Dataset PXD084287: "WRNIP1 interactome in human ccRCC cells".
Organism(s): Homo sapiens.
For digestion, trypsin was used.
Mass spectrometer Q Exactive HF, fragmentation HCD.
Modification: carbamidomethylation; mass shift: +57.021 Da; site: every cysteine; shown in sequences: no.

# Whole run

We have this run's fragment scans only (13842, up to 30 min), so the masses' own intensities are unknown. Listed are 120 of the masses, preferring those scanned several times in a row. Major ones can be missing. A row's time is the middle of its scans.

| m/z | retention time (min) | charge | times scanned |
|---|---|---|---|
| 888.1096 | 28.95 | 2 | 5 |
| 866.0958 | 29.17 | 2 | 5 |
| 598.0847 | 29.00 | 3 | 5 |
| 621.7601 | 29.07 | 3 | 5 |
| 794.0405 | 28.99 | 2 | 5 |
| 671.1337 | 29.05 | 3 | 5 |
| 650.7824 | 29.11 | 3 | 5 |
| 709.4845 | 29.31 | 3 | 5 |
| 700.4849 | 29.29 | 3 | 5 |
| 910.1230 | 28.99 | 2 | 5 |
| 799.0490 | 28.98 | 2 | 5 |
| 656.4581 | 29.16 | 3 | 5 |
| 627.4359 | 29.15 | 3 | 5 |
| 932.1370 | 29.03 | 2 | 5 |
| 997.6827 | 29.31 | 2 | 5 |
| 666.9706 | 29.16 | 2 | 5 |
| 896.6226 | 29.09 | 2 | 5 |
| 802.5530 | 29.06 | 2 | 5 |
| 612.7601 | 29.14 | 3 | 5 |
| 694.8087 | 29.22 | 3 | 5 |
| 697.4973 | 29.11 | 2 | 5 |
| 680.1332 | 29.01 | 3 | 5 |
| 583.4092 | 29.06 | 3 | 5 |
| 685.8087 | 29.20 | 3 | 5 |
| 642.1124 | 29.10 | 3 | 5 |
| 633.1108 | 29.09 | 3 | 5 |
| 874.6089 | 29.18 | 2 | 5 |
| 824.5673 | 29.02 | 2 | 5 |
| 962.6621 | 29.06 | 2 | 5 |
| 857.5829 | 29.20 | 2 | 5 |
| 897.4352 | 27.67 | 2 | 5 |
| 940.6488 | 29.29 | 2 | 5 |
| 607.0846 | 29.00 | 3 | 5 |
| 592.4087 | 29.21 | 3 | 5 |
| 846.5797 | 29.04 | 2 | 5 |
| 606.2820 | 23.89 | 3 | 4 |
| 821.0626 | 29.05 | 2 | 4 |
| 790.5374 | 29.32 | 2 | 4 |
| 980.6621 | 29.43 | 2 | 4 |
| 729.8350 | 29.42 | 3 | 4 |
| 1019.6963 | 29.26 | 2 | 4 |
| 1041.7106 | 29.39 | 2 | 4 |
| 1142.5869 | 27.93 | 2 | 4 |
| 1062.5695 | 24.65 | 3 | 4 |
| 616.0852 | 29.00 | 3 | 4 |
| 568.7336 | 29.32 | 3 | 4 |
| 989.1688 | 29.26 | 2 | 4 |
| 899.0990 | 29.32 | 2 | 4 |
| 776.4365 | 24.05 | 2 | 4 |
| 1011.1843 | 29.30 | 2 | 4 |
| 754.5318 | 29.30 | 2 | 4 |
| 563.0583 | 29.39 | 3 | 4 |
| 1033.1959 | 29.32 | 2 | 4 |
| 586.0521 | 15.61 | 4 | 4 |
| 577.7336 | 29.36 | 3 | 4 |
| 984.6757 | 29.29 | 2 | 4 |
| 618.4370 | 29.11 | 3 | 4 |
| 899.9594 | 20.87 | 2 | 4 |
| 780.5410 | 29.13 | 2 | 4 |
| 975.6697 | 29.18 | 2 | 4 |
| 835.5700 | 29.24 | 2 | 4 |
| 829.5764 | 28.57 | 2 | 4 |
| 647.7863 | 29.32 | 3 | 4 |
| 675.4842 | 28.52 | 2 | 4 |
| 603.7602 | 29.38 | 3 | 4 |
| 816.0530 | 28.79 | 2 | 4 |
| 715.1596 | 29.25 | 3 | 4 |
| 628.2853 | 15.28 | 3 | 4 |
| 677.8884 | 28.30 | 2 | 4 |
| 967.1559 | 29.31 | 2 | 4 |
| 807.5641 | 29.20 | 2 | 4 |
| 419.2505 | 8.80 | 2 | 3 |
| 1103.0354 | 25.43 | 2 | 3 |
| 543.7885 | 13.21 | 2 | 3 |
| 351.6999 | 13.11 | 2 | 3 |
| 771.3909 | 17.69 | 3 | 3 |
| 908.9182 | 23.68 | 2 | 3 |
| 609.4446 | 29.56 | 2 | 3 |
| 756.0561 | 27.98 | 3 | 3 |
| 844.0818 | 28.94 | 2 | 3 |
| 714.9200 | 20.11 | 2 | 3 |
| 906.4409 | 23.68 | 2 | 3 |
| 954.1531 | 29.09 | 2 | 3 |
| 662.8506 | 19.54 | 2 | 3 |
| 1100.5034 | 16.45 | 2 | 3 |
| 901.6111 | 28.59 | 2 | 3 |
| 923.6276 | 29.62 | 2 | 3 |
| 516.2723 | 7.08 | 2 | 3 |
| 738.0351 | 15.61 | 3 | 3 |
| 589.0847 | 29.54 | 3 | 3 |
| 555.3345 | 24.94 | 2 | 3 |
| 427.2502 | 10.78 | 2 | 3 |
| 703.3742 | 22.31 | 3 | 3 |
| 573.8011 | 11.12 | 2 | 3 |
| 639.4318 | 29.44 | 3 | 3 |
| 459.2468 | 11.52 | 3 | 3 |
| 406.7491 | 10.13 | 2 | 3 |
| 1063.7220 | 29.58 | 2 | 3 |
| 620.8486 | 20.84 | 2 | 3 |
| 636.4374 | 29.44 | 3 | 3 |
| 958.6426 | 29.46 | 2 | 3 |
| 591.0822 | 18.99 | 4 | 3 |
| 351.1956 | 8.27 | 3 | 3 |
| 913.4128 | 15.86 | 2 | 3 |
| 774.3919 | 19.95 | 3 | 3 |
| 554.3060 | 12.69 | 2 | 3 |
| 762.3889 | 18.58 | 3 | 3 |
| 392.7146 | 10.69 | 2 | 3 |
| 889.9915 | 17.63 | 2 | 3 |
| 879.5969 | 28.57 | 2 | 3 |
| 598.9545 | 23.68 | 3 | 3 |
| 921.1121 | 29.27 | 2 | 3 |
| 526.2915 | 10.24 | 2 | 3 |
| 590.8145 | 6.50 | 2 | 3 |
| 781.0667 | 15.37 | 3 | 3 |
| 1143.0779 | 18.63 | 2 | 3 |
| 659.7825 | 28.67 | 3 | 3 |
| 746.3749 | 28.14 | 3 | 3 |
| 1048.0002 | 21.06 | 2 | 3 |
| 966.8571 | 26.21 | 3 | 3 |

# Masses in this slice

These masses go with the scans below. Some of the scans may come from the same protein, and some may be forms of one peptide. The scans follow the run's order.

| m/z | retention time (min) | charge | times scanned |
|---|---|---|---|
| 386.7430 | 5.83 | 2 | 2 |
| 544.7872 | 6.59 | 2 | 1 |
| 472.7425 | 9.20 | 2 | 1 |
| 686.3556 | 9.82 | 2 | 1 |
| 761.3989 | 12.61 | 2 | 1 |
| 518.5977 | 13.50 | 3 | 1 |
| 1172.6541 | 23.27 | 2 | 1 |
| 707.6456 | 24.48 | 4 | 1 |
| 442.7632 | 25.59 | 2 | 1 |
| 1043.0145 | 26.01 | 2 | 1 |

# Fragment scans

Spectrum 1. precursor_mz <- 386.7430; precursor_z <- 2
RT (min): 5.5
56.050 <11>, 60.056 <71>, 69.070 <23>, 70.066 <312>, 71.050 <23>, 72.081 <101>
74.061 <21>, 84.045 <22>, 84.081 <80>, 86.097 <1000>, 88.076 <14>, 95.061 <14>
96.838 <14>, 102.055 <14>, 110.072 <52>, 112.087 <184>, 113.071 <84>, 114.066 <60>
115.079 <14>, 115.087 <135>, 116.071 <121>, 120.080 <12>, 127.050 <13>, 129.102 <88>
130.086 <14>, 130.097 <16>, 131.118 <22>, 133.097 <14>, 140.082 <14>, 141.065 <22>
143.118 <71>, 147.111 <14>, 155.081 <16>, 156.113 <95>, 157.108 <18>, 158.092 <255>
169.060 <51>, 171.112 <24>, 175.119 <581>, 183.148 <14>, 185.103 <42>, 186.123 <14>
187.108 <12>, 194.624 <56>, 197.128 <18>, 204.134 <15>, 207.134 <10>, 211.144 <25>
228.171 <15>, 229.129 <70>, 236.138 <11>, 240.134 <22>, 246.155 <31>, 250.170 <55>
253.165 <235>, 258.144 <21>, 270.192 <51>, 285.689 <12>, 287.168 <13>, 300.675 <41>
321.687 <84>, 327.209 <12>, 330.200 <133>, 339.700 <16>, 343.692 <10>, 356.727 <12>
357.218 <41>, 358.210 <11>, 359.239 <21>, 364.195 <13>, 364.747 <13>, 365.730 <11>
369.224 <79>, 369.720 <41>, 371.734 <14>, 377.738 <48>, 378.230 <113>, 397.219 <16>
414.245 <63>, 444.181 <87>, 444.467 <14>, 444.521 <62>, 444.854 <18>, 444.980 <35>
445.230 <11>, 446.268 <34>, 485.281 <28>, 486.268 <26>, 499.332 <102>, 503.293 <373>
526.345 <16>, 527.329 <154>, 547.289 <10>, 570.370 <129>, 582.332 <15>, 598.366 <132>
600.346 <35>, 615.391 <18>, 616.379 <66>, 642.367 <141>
Top hit: IRGSLAR
P(correct): 0.99
Fragment assignments: immonium L/I 86.097 | immonium R-NH3 112.087 | y1-H2O 157.108 | y1-NH3 158.092 | y1 175.119 | y2-NH3 229.129 | internal GSL-H2O 240.134 | y2 246.155 | b2-NH3 253.165 | internal GSL 258.144 | b2 270.192 | y6-NH3 2+ 321.687 | b3 327.209 | y6 2+ 330.200 | y3 359.239 | p-H2O 2+ 377.738 | p-NH3 2+ 378.230 | b4-NH3 397.219 | b4 414.245 | y4 446.268 | y5-H2O 485.281 | y5-NH3 486.268 | a5 499.332 | y5 503.293 | b5 527.329 | a6 570.370 | b6 598.366 | y6-NH3 642.367

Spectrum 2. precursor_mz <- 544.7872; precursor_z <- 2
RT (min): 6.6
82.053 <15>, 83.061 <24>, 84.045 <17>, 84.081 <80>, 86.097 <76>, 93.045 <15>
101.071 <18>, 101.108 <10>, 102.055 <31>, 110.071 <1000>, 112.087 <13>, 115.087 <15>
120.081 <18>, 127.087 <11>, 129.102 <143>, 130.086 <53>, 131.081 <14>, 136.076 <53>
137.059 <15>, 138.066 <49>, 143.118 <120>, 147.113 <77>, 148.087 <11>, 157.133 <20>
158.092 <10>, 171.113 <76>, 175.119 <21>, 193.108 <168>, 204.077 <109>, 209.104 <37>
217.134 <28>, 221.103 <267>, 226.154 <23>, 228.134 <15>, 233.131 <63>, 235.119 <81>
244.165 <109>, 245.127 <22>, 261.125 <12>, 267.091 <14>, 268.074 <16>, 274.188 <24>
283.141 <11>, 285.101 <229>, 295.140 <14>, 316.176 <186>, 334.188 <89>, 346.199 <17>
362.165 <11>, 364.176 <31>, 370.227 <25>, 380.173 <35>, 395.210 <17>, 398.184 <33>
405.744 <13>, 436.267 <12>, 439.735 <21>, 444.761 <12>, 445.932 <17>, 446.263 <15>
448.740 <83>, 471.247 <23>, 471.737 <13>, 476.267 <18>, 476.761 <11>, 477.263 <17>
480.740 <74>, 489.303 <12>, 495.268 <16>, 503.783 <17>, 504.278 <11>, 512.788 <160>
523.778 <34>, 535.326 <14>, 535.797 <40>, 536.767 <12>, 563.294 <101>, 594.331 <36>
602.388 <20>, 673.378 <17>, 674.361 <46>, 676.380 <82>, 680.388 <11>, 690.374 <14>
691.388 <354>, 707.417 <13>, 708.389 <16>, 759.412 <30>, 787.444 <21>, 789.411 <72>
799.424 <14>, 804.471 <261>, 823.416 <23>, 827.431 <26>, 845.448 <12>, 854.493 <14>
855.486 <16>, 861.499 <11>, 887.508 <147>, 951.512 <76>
Top hit: HM(+15.99)LPSGFRK
P(correct): 0.99
Fragment assignments: immonium K-NH3 84.081 | immonium L/I 86.097 | immonium K 101.108 | immonium H 110.071 | immonium R-NH3 112.087 | immonium F 120.081 | y1-H2O 129.102 | y1-NH3 130.086 | y1 147.113 | b2-CH4SO 221.103 | internal M(+15.99)L-CO 233.131 | internal M(+15.99)L 261.125 | b2-H2O 267.091 | b2 285.101 | b3-CH4SO 334.188 | y6 2+ 346.199 | b3-H2O 380.173 | b3 398.184 | b8 2+ 471.737 | y8 2+ 476.267 | p-CH4SO 2+ 512.788 | y5 594.331 | y6-H2O 673.378 | y6-NH3 674.361 | y6 691.388 | y7-NH3 787.444 | y7 804.471 | y8-CH4SO 887.508 | y8 951.512

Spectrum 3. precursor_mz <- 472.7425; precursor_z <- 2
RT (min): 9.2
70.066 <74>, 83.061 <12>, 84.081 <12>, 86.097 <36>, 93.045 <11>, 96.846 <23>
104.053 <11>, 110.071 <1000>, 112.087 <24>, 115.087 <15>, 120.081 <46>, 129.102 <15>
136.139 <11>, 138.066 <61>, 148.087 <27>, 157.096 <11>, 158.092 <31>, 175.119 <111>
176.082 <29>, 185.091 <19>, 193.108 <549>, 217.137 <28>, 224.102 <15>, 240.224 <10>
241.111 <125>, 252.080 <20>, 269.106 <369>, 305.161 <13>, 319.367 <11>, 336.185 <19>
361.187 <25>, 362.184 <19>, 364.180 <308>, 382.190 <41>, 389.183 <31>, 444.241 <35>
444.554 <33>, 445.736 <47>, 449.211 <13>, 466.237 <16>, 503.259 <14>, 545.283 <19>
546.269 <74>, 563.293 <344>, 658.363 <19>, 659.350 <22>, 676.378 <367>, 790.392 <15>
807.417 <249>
Top hit: HMLPSGFR
P(correct): 0.99
Fragment assignments: immonium P 70.066 | immonium L/I 86.097 | immonium M 104.053 | immonium H 110.071 | immonium R-NH3 112.087 | immonium F 120.081 | internal PS-CO 157.096 | y1-NH3 158.092 | y1 175.119 | internal PS 185.091 | a2 241.111 | b2 269.106 | y2-NH3 305.161 | y3-NH3 362.184 | b3-H2O 364.180 | b3 382.190 | internal PSGF 389.183 | y4-NH3 449.211 | y4 466.237 | y5-H2O 545.283 | y5-NH3 546.269 | y5 563.293 | y6-H2O 658.363 | y6-NH3 659.350 | y6 676.378 | y7-NH3 790.392 | y7 807.417

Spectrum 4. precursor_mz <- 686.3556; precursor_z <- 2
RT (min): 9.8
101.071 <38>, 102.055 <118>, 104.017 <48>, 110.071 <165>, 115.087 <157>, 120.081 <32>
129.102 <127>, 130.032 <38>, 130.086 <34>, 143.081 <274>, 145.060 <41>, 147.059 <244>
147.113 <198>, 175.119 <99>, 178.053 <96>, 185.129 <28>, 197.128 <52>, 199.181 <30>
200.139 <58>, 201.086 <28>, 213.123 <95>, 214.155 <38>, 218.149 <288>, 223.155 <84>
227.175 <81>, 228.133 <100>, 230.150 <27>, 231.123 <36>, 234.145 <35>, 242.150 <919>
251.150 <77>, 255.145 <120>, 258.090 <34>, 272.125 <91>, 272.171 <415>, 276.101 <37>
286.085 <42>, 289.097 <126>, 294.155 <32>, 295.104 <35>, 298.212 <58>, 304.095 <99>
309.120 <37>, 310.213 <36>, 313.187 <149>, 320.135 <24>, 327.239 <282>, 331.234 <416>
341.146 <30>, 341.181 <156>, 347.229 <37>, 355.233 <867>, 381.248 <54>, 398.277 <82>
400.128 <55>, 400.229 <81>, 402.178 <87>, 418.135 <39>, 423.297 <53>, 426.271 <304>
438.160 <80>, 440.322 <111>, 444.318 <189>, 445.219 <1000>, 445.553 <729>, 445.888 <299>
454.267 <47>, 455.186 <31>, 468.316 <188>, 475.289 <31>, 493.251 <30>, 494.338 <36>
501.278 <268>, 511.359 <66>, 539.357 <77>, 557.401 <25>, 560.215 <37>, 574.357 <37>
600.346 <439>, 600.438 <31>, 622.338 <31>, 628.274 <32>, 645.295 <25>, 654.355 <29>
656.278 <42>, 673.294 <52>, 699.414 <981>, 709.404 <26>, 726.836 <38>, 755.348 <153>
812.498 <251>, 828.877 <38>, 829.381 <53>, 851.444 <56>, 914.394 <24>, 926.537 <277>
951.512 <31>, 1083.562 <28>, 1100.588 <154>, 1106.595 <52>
Top hit: none found

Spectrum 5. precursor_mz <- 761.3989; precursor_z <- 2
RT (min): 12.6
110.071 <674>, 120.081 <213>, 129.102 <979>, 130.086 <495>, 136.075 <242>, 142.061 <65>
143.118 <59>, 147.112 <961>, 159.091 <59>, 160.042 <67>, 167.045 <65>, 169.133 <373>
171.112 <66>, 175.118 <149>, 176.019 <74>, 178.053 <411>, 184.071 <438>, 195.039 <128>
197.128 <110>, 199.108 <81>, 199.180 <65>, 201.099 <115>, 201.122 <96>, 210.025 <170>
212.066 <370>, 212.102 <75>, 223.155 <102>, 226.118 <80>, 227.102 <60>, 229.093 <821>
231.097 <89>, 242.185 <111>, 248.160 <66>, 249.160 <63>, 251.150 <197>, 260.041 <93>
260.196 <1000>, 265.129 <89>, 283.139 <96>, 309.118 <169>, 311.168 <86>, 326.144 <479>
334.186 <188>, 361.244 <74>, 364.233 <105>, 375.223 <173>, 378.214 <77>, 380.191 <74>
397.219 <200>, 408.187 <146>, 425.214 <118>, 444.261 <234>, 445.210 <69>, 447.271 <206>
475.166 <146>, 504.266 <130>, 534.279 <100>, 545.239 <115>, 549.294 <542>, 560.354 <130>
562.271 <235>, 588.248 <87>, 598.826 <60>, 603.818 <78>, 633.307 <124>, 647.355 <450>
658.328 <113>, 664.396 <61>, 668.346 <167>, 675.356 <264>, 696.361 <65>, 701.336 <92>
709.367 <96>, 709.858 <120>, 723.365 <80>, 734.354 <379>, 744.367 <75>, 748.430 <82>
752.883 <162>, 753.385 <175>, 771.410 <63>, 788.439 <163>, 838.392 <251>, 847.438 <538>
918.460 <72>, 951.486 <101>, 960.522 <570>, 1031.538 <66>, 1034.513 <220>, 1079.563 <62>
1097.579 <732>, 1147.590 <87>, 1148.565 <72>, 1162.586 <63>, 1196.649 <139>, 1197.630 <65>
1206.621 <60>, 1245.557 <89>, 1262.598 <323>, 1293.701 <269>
Top hit: NNPVHLITEEDLK
P(correct): 0.99
Fragment assignments: immonium H 110.071 | y1-H2O 129.102 | y1-NH3 130.086 | y1 147.112 | internal PV-CO 169.133 | internal PV 197.128 | a2 201.099 | b2-NH3 212.066 | internal NP 212.102 | internal HL-CO 223.155 | b2 229.093 | internal TE 231.097 | y2-H2O 242.185 | internal HL 251.150 | y2 260.196 | b3-NH3 309.118 | b3 326.144 | internal PVH 334.186 | internal HLI 364.233 | y3 375.223 | a4 397.219 | b4-NH3 408.187 | b4 425.214 | internal PVHL 447.271 | internal TEED 475.166 | y4 504.266 | a5 534.279 | y9 2+ 549.294 | internal PVHLI 560.354 | b5 562.271 | y10 2+ 598.826 | y5 633.307 | y11 2+ 647.355 | b6-NH3 658.328 | b6 675.356 | y6 734.354 | p-NH3 2+ 752.883 | p-NH3 2+ isotope 753.385 | b7-NH3 771.410 | b7 788.439 | y7 847.438 | y8 960.522 | y9-H2O 1079.563 | y9 1097.579 | y10 1196.649 | b11 1262.598 | y11 1293.701

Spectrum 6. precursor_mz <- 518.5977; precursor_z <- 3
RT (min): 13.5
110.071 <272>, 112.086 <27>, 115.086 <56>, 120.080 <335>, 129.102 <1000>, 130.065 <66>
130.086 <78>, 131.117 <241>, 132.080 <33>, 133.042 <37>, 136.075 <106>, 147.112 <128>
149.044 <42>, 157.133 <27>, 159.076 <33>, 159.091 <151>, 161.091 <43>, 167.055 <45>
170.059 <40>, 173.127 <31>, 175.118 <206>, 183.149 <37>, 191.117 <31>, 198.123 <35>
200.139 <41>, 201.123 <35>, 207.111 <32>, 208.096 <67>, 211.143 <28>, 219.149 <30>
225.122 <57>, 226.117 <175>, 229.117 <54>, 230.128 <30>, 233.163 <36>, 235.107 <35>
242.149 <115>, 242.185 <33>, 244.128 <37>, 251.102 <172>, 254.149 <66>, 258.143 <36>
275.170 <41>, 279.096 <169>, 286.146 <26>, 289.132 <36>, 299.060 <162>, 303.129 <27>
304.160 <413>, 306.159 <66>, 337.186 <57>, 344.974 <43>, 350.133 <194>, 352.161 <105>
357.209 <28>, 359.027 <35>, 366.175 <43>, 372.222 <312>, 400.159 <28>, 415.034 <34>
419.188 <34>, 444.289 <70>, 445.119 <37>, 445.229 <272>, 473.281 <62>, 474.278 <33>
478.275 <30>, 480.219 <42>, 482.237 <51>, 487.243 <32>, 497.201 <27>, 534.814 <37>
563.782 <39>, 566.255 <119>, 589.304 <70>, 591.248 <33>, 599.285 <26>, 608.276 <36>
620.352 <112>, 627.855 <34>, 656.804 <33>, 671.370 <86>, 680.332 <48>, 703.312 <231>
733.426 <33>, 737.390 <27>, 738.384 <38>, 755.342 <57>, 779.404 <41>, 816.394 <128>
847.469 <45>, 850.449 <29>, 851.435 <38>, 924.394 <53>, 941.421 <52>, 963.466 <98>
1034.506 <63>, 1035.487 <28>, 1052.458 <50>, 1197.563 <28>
Top hit: LKDYAFIHFDER
P(correct): 0.99
Fragment assignments: immonium H 110.071 | immonium R-NH3 112.086 | immonium F 120.080 | immonium Y 136.075 | y1 175.118 | b2 242.185 | y2-H2O 286.146 | y2 304.160 | internal DYA 350.133 | y5 2+ 352.161 | b3 357.209 | internal HFD 400.159 | y3 419.188 | y7 2+ 482.237 | internal DYAF 497.201 | y4 566.255 | y9 2+ 599.285 | y10 2+ 656.804 | y5 703.312 | b6 738.384 | y6 816.394 | y7 963.466 | y8 1034.506 | y9 1197.563

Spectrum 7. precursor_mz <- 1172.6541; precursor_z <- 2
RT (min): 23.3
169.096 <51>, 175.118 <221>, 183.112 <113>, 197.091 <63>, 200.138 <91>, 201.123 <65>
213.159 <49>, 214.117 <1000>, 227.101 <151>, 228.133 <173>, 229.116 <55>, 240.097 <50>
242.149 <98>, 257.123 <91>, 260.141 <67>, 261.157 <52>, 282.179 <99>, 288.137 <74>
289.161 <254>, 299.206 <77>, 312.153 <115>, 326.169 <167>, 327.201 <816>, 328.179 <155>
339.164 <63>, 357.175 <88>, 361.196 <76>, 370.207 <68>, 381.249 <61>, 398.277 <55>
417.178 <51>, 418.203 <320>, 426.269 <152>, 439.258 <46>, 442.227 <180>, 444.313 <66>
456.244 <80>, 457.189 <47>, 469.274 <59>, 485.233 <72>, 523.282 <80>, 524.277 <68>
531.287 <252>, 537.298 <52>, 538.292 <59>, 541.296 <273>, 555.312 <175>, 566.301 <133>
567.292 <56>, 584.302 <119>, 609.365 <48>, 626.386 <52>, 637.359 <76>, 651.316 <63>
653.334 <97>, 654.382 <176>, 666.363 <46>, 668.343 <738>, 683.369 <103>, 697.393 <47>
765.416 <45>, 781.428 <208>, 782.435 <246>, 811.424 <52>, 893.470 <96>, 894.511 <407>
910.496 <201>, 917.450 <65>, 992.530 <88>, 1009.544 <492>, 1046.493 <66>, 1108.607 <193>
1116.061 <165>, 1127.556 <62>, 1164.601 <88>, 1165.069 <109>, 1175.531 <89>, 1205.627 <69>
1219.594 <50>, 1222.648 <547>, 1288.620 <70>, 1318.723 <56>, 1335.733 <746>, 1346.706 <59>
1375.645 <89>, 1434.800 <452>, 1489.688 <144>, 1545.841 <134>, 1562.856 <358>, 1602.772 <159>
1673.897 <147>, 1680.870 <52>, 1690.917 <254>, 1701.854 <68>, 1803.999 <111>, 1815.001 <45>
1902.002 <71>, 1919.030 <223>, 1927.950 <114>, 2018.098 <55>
Top hit: VNIVDLQQVINVDLIHIENR
P(correct): 0.99
Fragment assignments: y1 175.118 | b2-NH3 197.091 | internal NI-CO 200.138 | internal DL-CO 201.123 | internal IV 213.159 | b2 214.117 | internal NI 228.133 | internal DL 229.116 | internal LQ 242.149 | internal QQ 257.123 | y2 289.161 | a3 299.206 | b3 327.201 | internal DLQ 357.175 | internal LQQ 370.207 | a4 398.277 | y3 418.203 | b4 426.269 | internal NIVD 442.227 | internal VDLQ 456.244 | internal LQQV 469.274 | internal DLQQ 485.233 | b5-H2O 523.282 | y4 531.287 | b5 541.296 | a6 626.386 | b6-NH3 637.359 | y5-NH3 651.316 | b6 654.382 | y5 668.343 | b7-NH3 765.416 | y6 781.428 | b7 782.435 | b8-NH3 893.470 | y7 894.511 | b8 910.496 | b9-NH3 992.530 | y8 1009.544 | y9 1108.607 | y10-NH3 1205.627 | y10 1222.648 | b12-NH3 1318.723 | y11 1335.733 | y12 1434.800 | y13 1562.856 | y14-NH3 1673.897 | y14 1690.917 | y15 1803.999 | y16-NH3 1902.002 | y16 1919.030 | y17 2018.098

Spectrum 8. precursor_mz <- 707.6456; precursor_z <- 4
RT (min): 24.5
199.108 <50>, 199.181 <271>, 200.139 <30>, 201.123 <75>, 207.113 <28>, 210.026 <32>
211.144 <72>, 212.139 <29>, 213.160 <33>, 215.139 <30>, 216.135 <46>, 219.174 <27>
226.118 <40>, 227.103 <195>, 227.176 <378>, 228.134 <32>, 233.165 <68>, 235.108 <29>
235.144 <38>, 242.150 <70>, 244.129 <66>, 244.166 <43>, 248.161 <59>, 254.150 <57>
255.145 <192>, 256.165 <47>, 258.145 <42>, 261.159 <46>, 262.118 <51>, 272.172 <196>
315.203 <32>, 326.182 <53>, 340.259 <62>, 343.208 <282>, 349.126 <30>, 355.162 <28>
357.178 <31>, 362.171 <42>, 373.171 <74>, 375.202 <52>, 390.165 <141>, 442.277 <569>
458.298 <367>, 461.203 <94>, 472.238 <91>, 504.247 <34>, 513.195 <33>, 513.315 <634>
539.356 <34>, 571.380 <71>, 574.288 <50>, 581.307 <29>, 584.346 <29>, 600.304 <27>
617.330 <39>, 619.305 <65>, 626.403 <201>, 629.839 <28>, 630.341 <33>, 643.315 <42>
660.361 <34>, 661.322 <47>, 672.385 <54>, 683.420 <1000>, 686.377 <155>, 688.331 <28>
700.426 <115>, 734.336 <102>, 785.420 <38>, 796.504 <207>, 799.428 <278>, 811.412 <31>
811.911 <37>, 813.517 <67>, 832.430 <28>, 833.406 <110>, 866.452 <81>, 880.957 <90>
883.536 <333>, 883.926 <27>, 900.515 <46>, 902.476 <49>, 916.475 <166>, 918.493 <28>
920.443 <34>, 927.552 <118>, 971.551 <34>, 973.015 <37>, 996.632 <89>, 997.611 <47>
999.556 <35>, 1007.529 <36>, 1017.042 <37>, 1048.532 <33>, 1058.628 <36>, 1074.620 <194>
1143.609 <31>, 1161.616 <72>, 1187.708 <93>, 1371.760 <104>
Top hit: DKEVFDVSKLPIPEYALSLGLAVAPR
P(correct): 0.99
Fragment assignments: internal LS 201.123 | internal YA-CO 207.113 | internal LP 211.144 | a2 216.135 | b2-H2O 226.118 | b2-NH3 227.103 | internal YA 235.108 | internal GLA 242.150 | b2 244.129 | y2-NH3 255.145 | internal KE 258.145 | y2 272.172 | internal VSK 315.203 | y3-NH3 326.182 | y3 343.208 | b3-H2O 355.162 | internal VFD 362.171 | b3 373.171 | internal PEY 390.165 | y4 442.277 | internal PEYA 461.203 | b4 472.238 | y5 513.315 | internal PEYAL 574.288 | b10 2+ 581.307 | internal PIPEY 600.304 | b5 619.305 | y6 626.403 | b11 2+ 629.839 | b11 2+ isotope 630.341 | internal PEYALS 661.322 | y7 683.420 | b12 2+ 686.377 | b6 734.336 | y8 796.504 | b14 2+ 799.428 | b7 833.406 | b15 2+ 880.957 | y9 883.536 | b16 2+ 916.475 | b8 920.443 | b17 2+ 973.015 | y10 996.632 | b18-H2O 2+ 1007.529 | b9 1048.532 | b10-H2O 1143.609 | b10 1161.616 | b12 1371.760
Probably co-isolated: ILIFNIEIPITK, 2+, precursor 707.44. Ions: b2 227.176 | y2 248.161 | b3 340.259 | y4 458.298 | y5 571.380 | y6 700.426 | y8 927.552 | y9 1074.620 | y10 1187.708

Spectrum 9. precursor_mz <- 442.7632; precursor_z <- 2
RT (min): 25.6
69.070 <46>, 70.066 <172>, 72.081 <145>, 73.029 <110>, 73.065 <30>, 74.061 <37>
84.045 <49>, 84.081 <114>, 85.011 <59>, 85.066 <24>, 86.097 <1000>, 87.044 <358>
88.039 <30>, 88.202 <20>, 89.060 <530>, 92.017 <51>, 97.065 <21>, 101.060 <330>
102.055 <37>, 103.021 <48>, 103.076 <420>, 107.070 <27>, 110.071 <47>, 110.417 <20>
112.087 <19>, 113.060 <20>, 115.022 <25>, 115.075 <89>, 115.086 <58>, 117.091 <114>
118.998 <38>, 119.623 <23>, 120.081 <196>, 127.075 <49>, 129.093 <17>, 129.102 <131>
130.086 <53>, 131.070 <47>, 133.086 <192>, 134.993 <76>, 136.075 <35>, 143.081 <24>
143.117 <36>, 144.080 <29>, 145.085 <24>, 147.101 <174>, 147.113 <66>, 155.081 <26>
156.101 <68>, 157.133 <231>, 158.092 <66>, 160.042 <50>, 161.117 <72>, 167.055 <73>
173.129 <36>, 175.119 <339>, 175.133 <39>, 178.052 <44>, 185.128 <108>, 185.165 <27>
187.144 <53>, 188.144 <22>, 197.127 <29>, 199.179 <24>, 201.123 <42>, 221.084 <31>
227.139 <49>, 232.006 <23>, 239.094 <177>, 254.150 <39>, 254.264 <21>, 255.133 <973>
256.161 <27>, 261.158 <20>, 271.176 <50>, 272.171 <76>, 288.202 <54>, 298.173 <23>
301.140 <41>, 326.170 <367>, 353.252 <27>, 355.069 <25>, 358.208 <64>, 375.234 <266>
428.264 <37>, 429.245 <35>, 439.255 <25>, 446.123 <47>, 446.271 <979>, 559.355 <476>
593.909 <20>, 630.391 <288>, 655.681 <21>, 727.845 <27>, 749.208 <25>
Top hit: (-17.03)-QTLLLASR
P(correct): 0.55
Not ruled out: (-17.03)-QTLLALSR (confidence 0.10)
Fragment assignments, taking the likeliest candidate: immonium T 74.061 | a1 84.045 | immonium L/I 86.097 | immonium R-NH3 112.087 | y1-NH3 158.092 | y1 175.119 | y5-H2O 2+ 271.176 | a3 298.173 | b3 326.170 | y4-H2O 428.264 | y4-NH3 429.245 | b4 439.255 | y4 446.271 | y5 559.355

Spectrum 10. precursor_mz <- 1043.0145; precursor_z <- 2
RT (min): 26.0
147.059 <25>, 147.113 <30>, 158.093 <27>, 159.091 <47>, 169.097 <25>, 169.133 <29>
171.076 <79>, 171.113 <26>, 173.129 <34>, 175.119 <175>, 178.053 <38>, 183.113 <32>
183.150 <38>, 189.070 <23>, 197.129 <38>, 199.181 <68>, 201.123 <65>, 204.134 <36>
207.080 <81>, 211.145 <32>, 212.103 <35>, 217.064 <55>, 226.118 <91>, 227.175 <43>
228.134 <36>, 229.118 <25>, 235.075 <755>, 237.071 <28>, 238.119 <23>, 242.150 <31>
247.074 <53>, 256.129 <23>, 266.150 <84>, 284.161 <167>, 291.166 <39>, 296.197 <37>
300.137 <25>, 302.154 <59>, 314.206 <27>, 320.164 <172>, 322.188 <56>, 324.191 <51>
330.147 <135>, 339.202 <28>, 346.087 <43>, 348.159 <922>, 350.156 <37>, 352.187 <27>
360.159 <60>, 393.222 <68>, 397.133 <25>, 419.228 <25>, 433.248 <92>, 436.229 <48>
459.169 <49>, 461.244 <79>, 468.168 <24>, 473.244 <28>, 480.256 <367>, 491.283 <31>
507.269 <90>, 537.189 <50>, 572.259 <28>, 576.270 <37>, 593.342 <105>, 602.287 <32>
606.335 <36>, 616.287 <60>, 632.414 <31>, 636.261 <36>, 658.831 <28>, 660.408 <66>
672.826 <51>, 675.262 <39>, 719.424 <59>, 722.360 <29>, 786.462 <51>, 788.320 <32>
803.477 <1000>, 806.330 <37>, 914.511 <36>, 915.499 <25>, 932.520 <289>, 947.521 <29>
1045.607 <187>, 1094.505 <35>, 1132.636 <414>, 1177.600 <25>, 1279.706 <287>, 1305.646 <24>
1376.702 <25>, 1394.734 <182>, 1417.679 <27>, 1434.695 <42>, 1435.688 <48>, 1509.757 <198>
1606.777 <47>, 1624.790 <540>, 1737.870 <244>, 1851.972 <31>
Top hit: M(+15.99)SLIDDDFSLEPLISAFR
P(correct): 0.99
Fragment assignments: y1-NH3 158.093 | b2-CH4SO 171.076 | internal SL-CO 173.129 | y1 175.119 | internal SL-H2O 183.113 | internal PL-CO 183.150 | internal LI-CO 199.181 | internal SL 201.123 | a2 207.080 | internal PL 211.145 | b2-H2O 217.064 | internal LI 227.175 | internal ID 229.118 | b2 235.075 | b3-CH4SO 284.161 | internal SLI-H2O 296.197 | internal SLI 314.206 | a3 320.164 | y2 322.188 | b3-H2O 330.147 | internal DDD 346.087 | b3 348.159 | y3 393.222 | internal ISAF 419.228 | a4 433.248 | internal IDDD 459.169 | b4 461.244 | y4 480.256 | b5 576.270 | y5 593.342 | b7-H2O 788.320 | y7 803.477 | b7 806.330 | y8-H2O 914.511 | y8-NH3 915.499 | y8 932.520 | y9 1045.607 | y10 1132.636 | y11 1279.706 | y12 1394.734 | y13 1509.757 | y14-H2O 1606.777 | y14 1624.790 | y15 1737.870

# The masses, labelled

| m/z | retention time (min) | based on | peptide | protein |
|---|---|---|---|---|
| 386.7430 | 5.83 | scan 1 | IRGSLAR | RPS25 |
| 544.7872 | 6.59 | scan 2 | HM(+15.99)LPSGFRK | RPL32 |
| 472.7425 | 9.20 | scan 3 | HMLPSGFR | RPL32 |
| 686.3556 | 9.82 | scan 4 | unknown | - |
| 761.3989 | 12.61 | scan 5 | NNPVHLITEEDLK | UFL1 |
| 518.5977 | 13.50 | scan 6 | LKDYAFIHFDER | SYNCRIP |
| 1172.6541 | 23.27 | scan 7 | VNIVDLQQVINVDLIHIENR | UFL1 |
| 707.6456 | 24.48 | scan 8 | DKEVFDVSKLPIPEYALSLGLAVAPR | DDX10 |
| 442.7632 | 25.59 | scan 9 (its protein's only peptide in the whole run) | (-17.03)-QTLLLASR (uncertain) | RTL1, if the peptide is right (rests on one peptide) |
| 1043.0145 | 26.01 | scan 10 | M(+15.99)SLIDDDFSLEPLISAFR | GPRASP2 |

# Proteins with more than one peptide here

- Scans 2 and 3: 2 peptides of Large ribosomal subunit protein eL32 (RPL32, P62910). These scans cover residues 68-76 of its 135 residues.
- Scans 5 and 7: 2 peptides of E3 UFM1-protein ligase 1 (UFL1, O94874). These scans cover residues 77-96 and 390-402 of its 794 residues.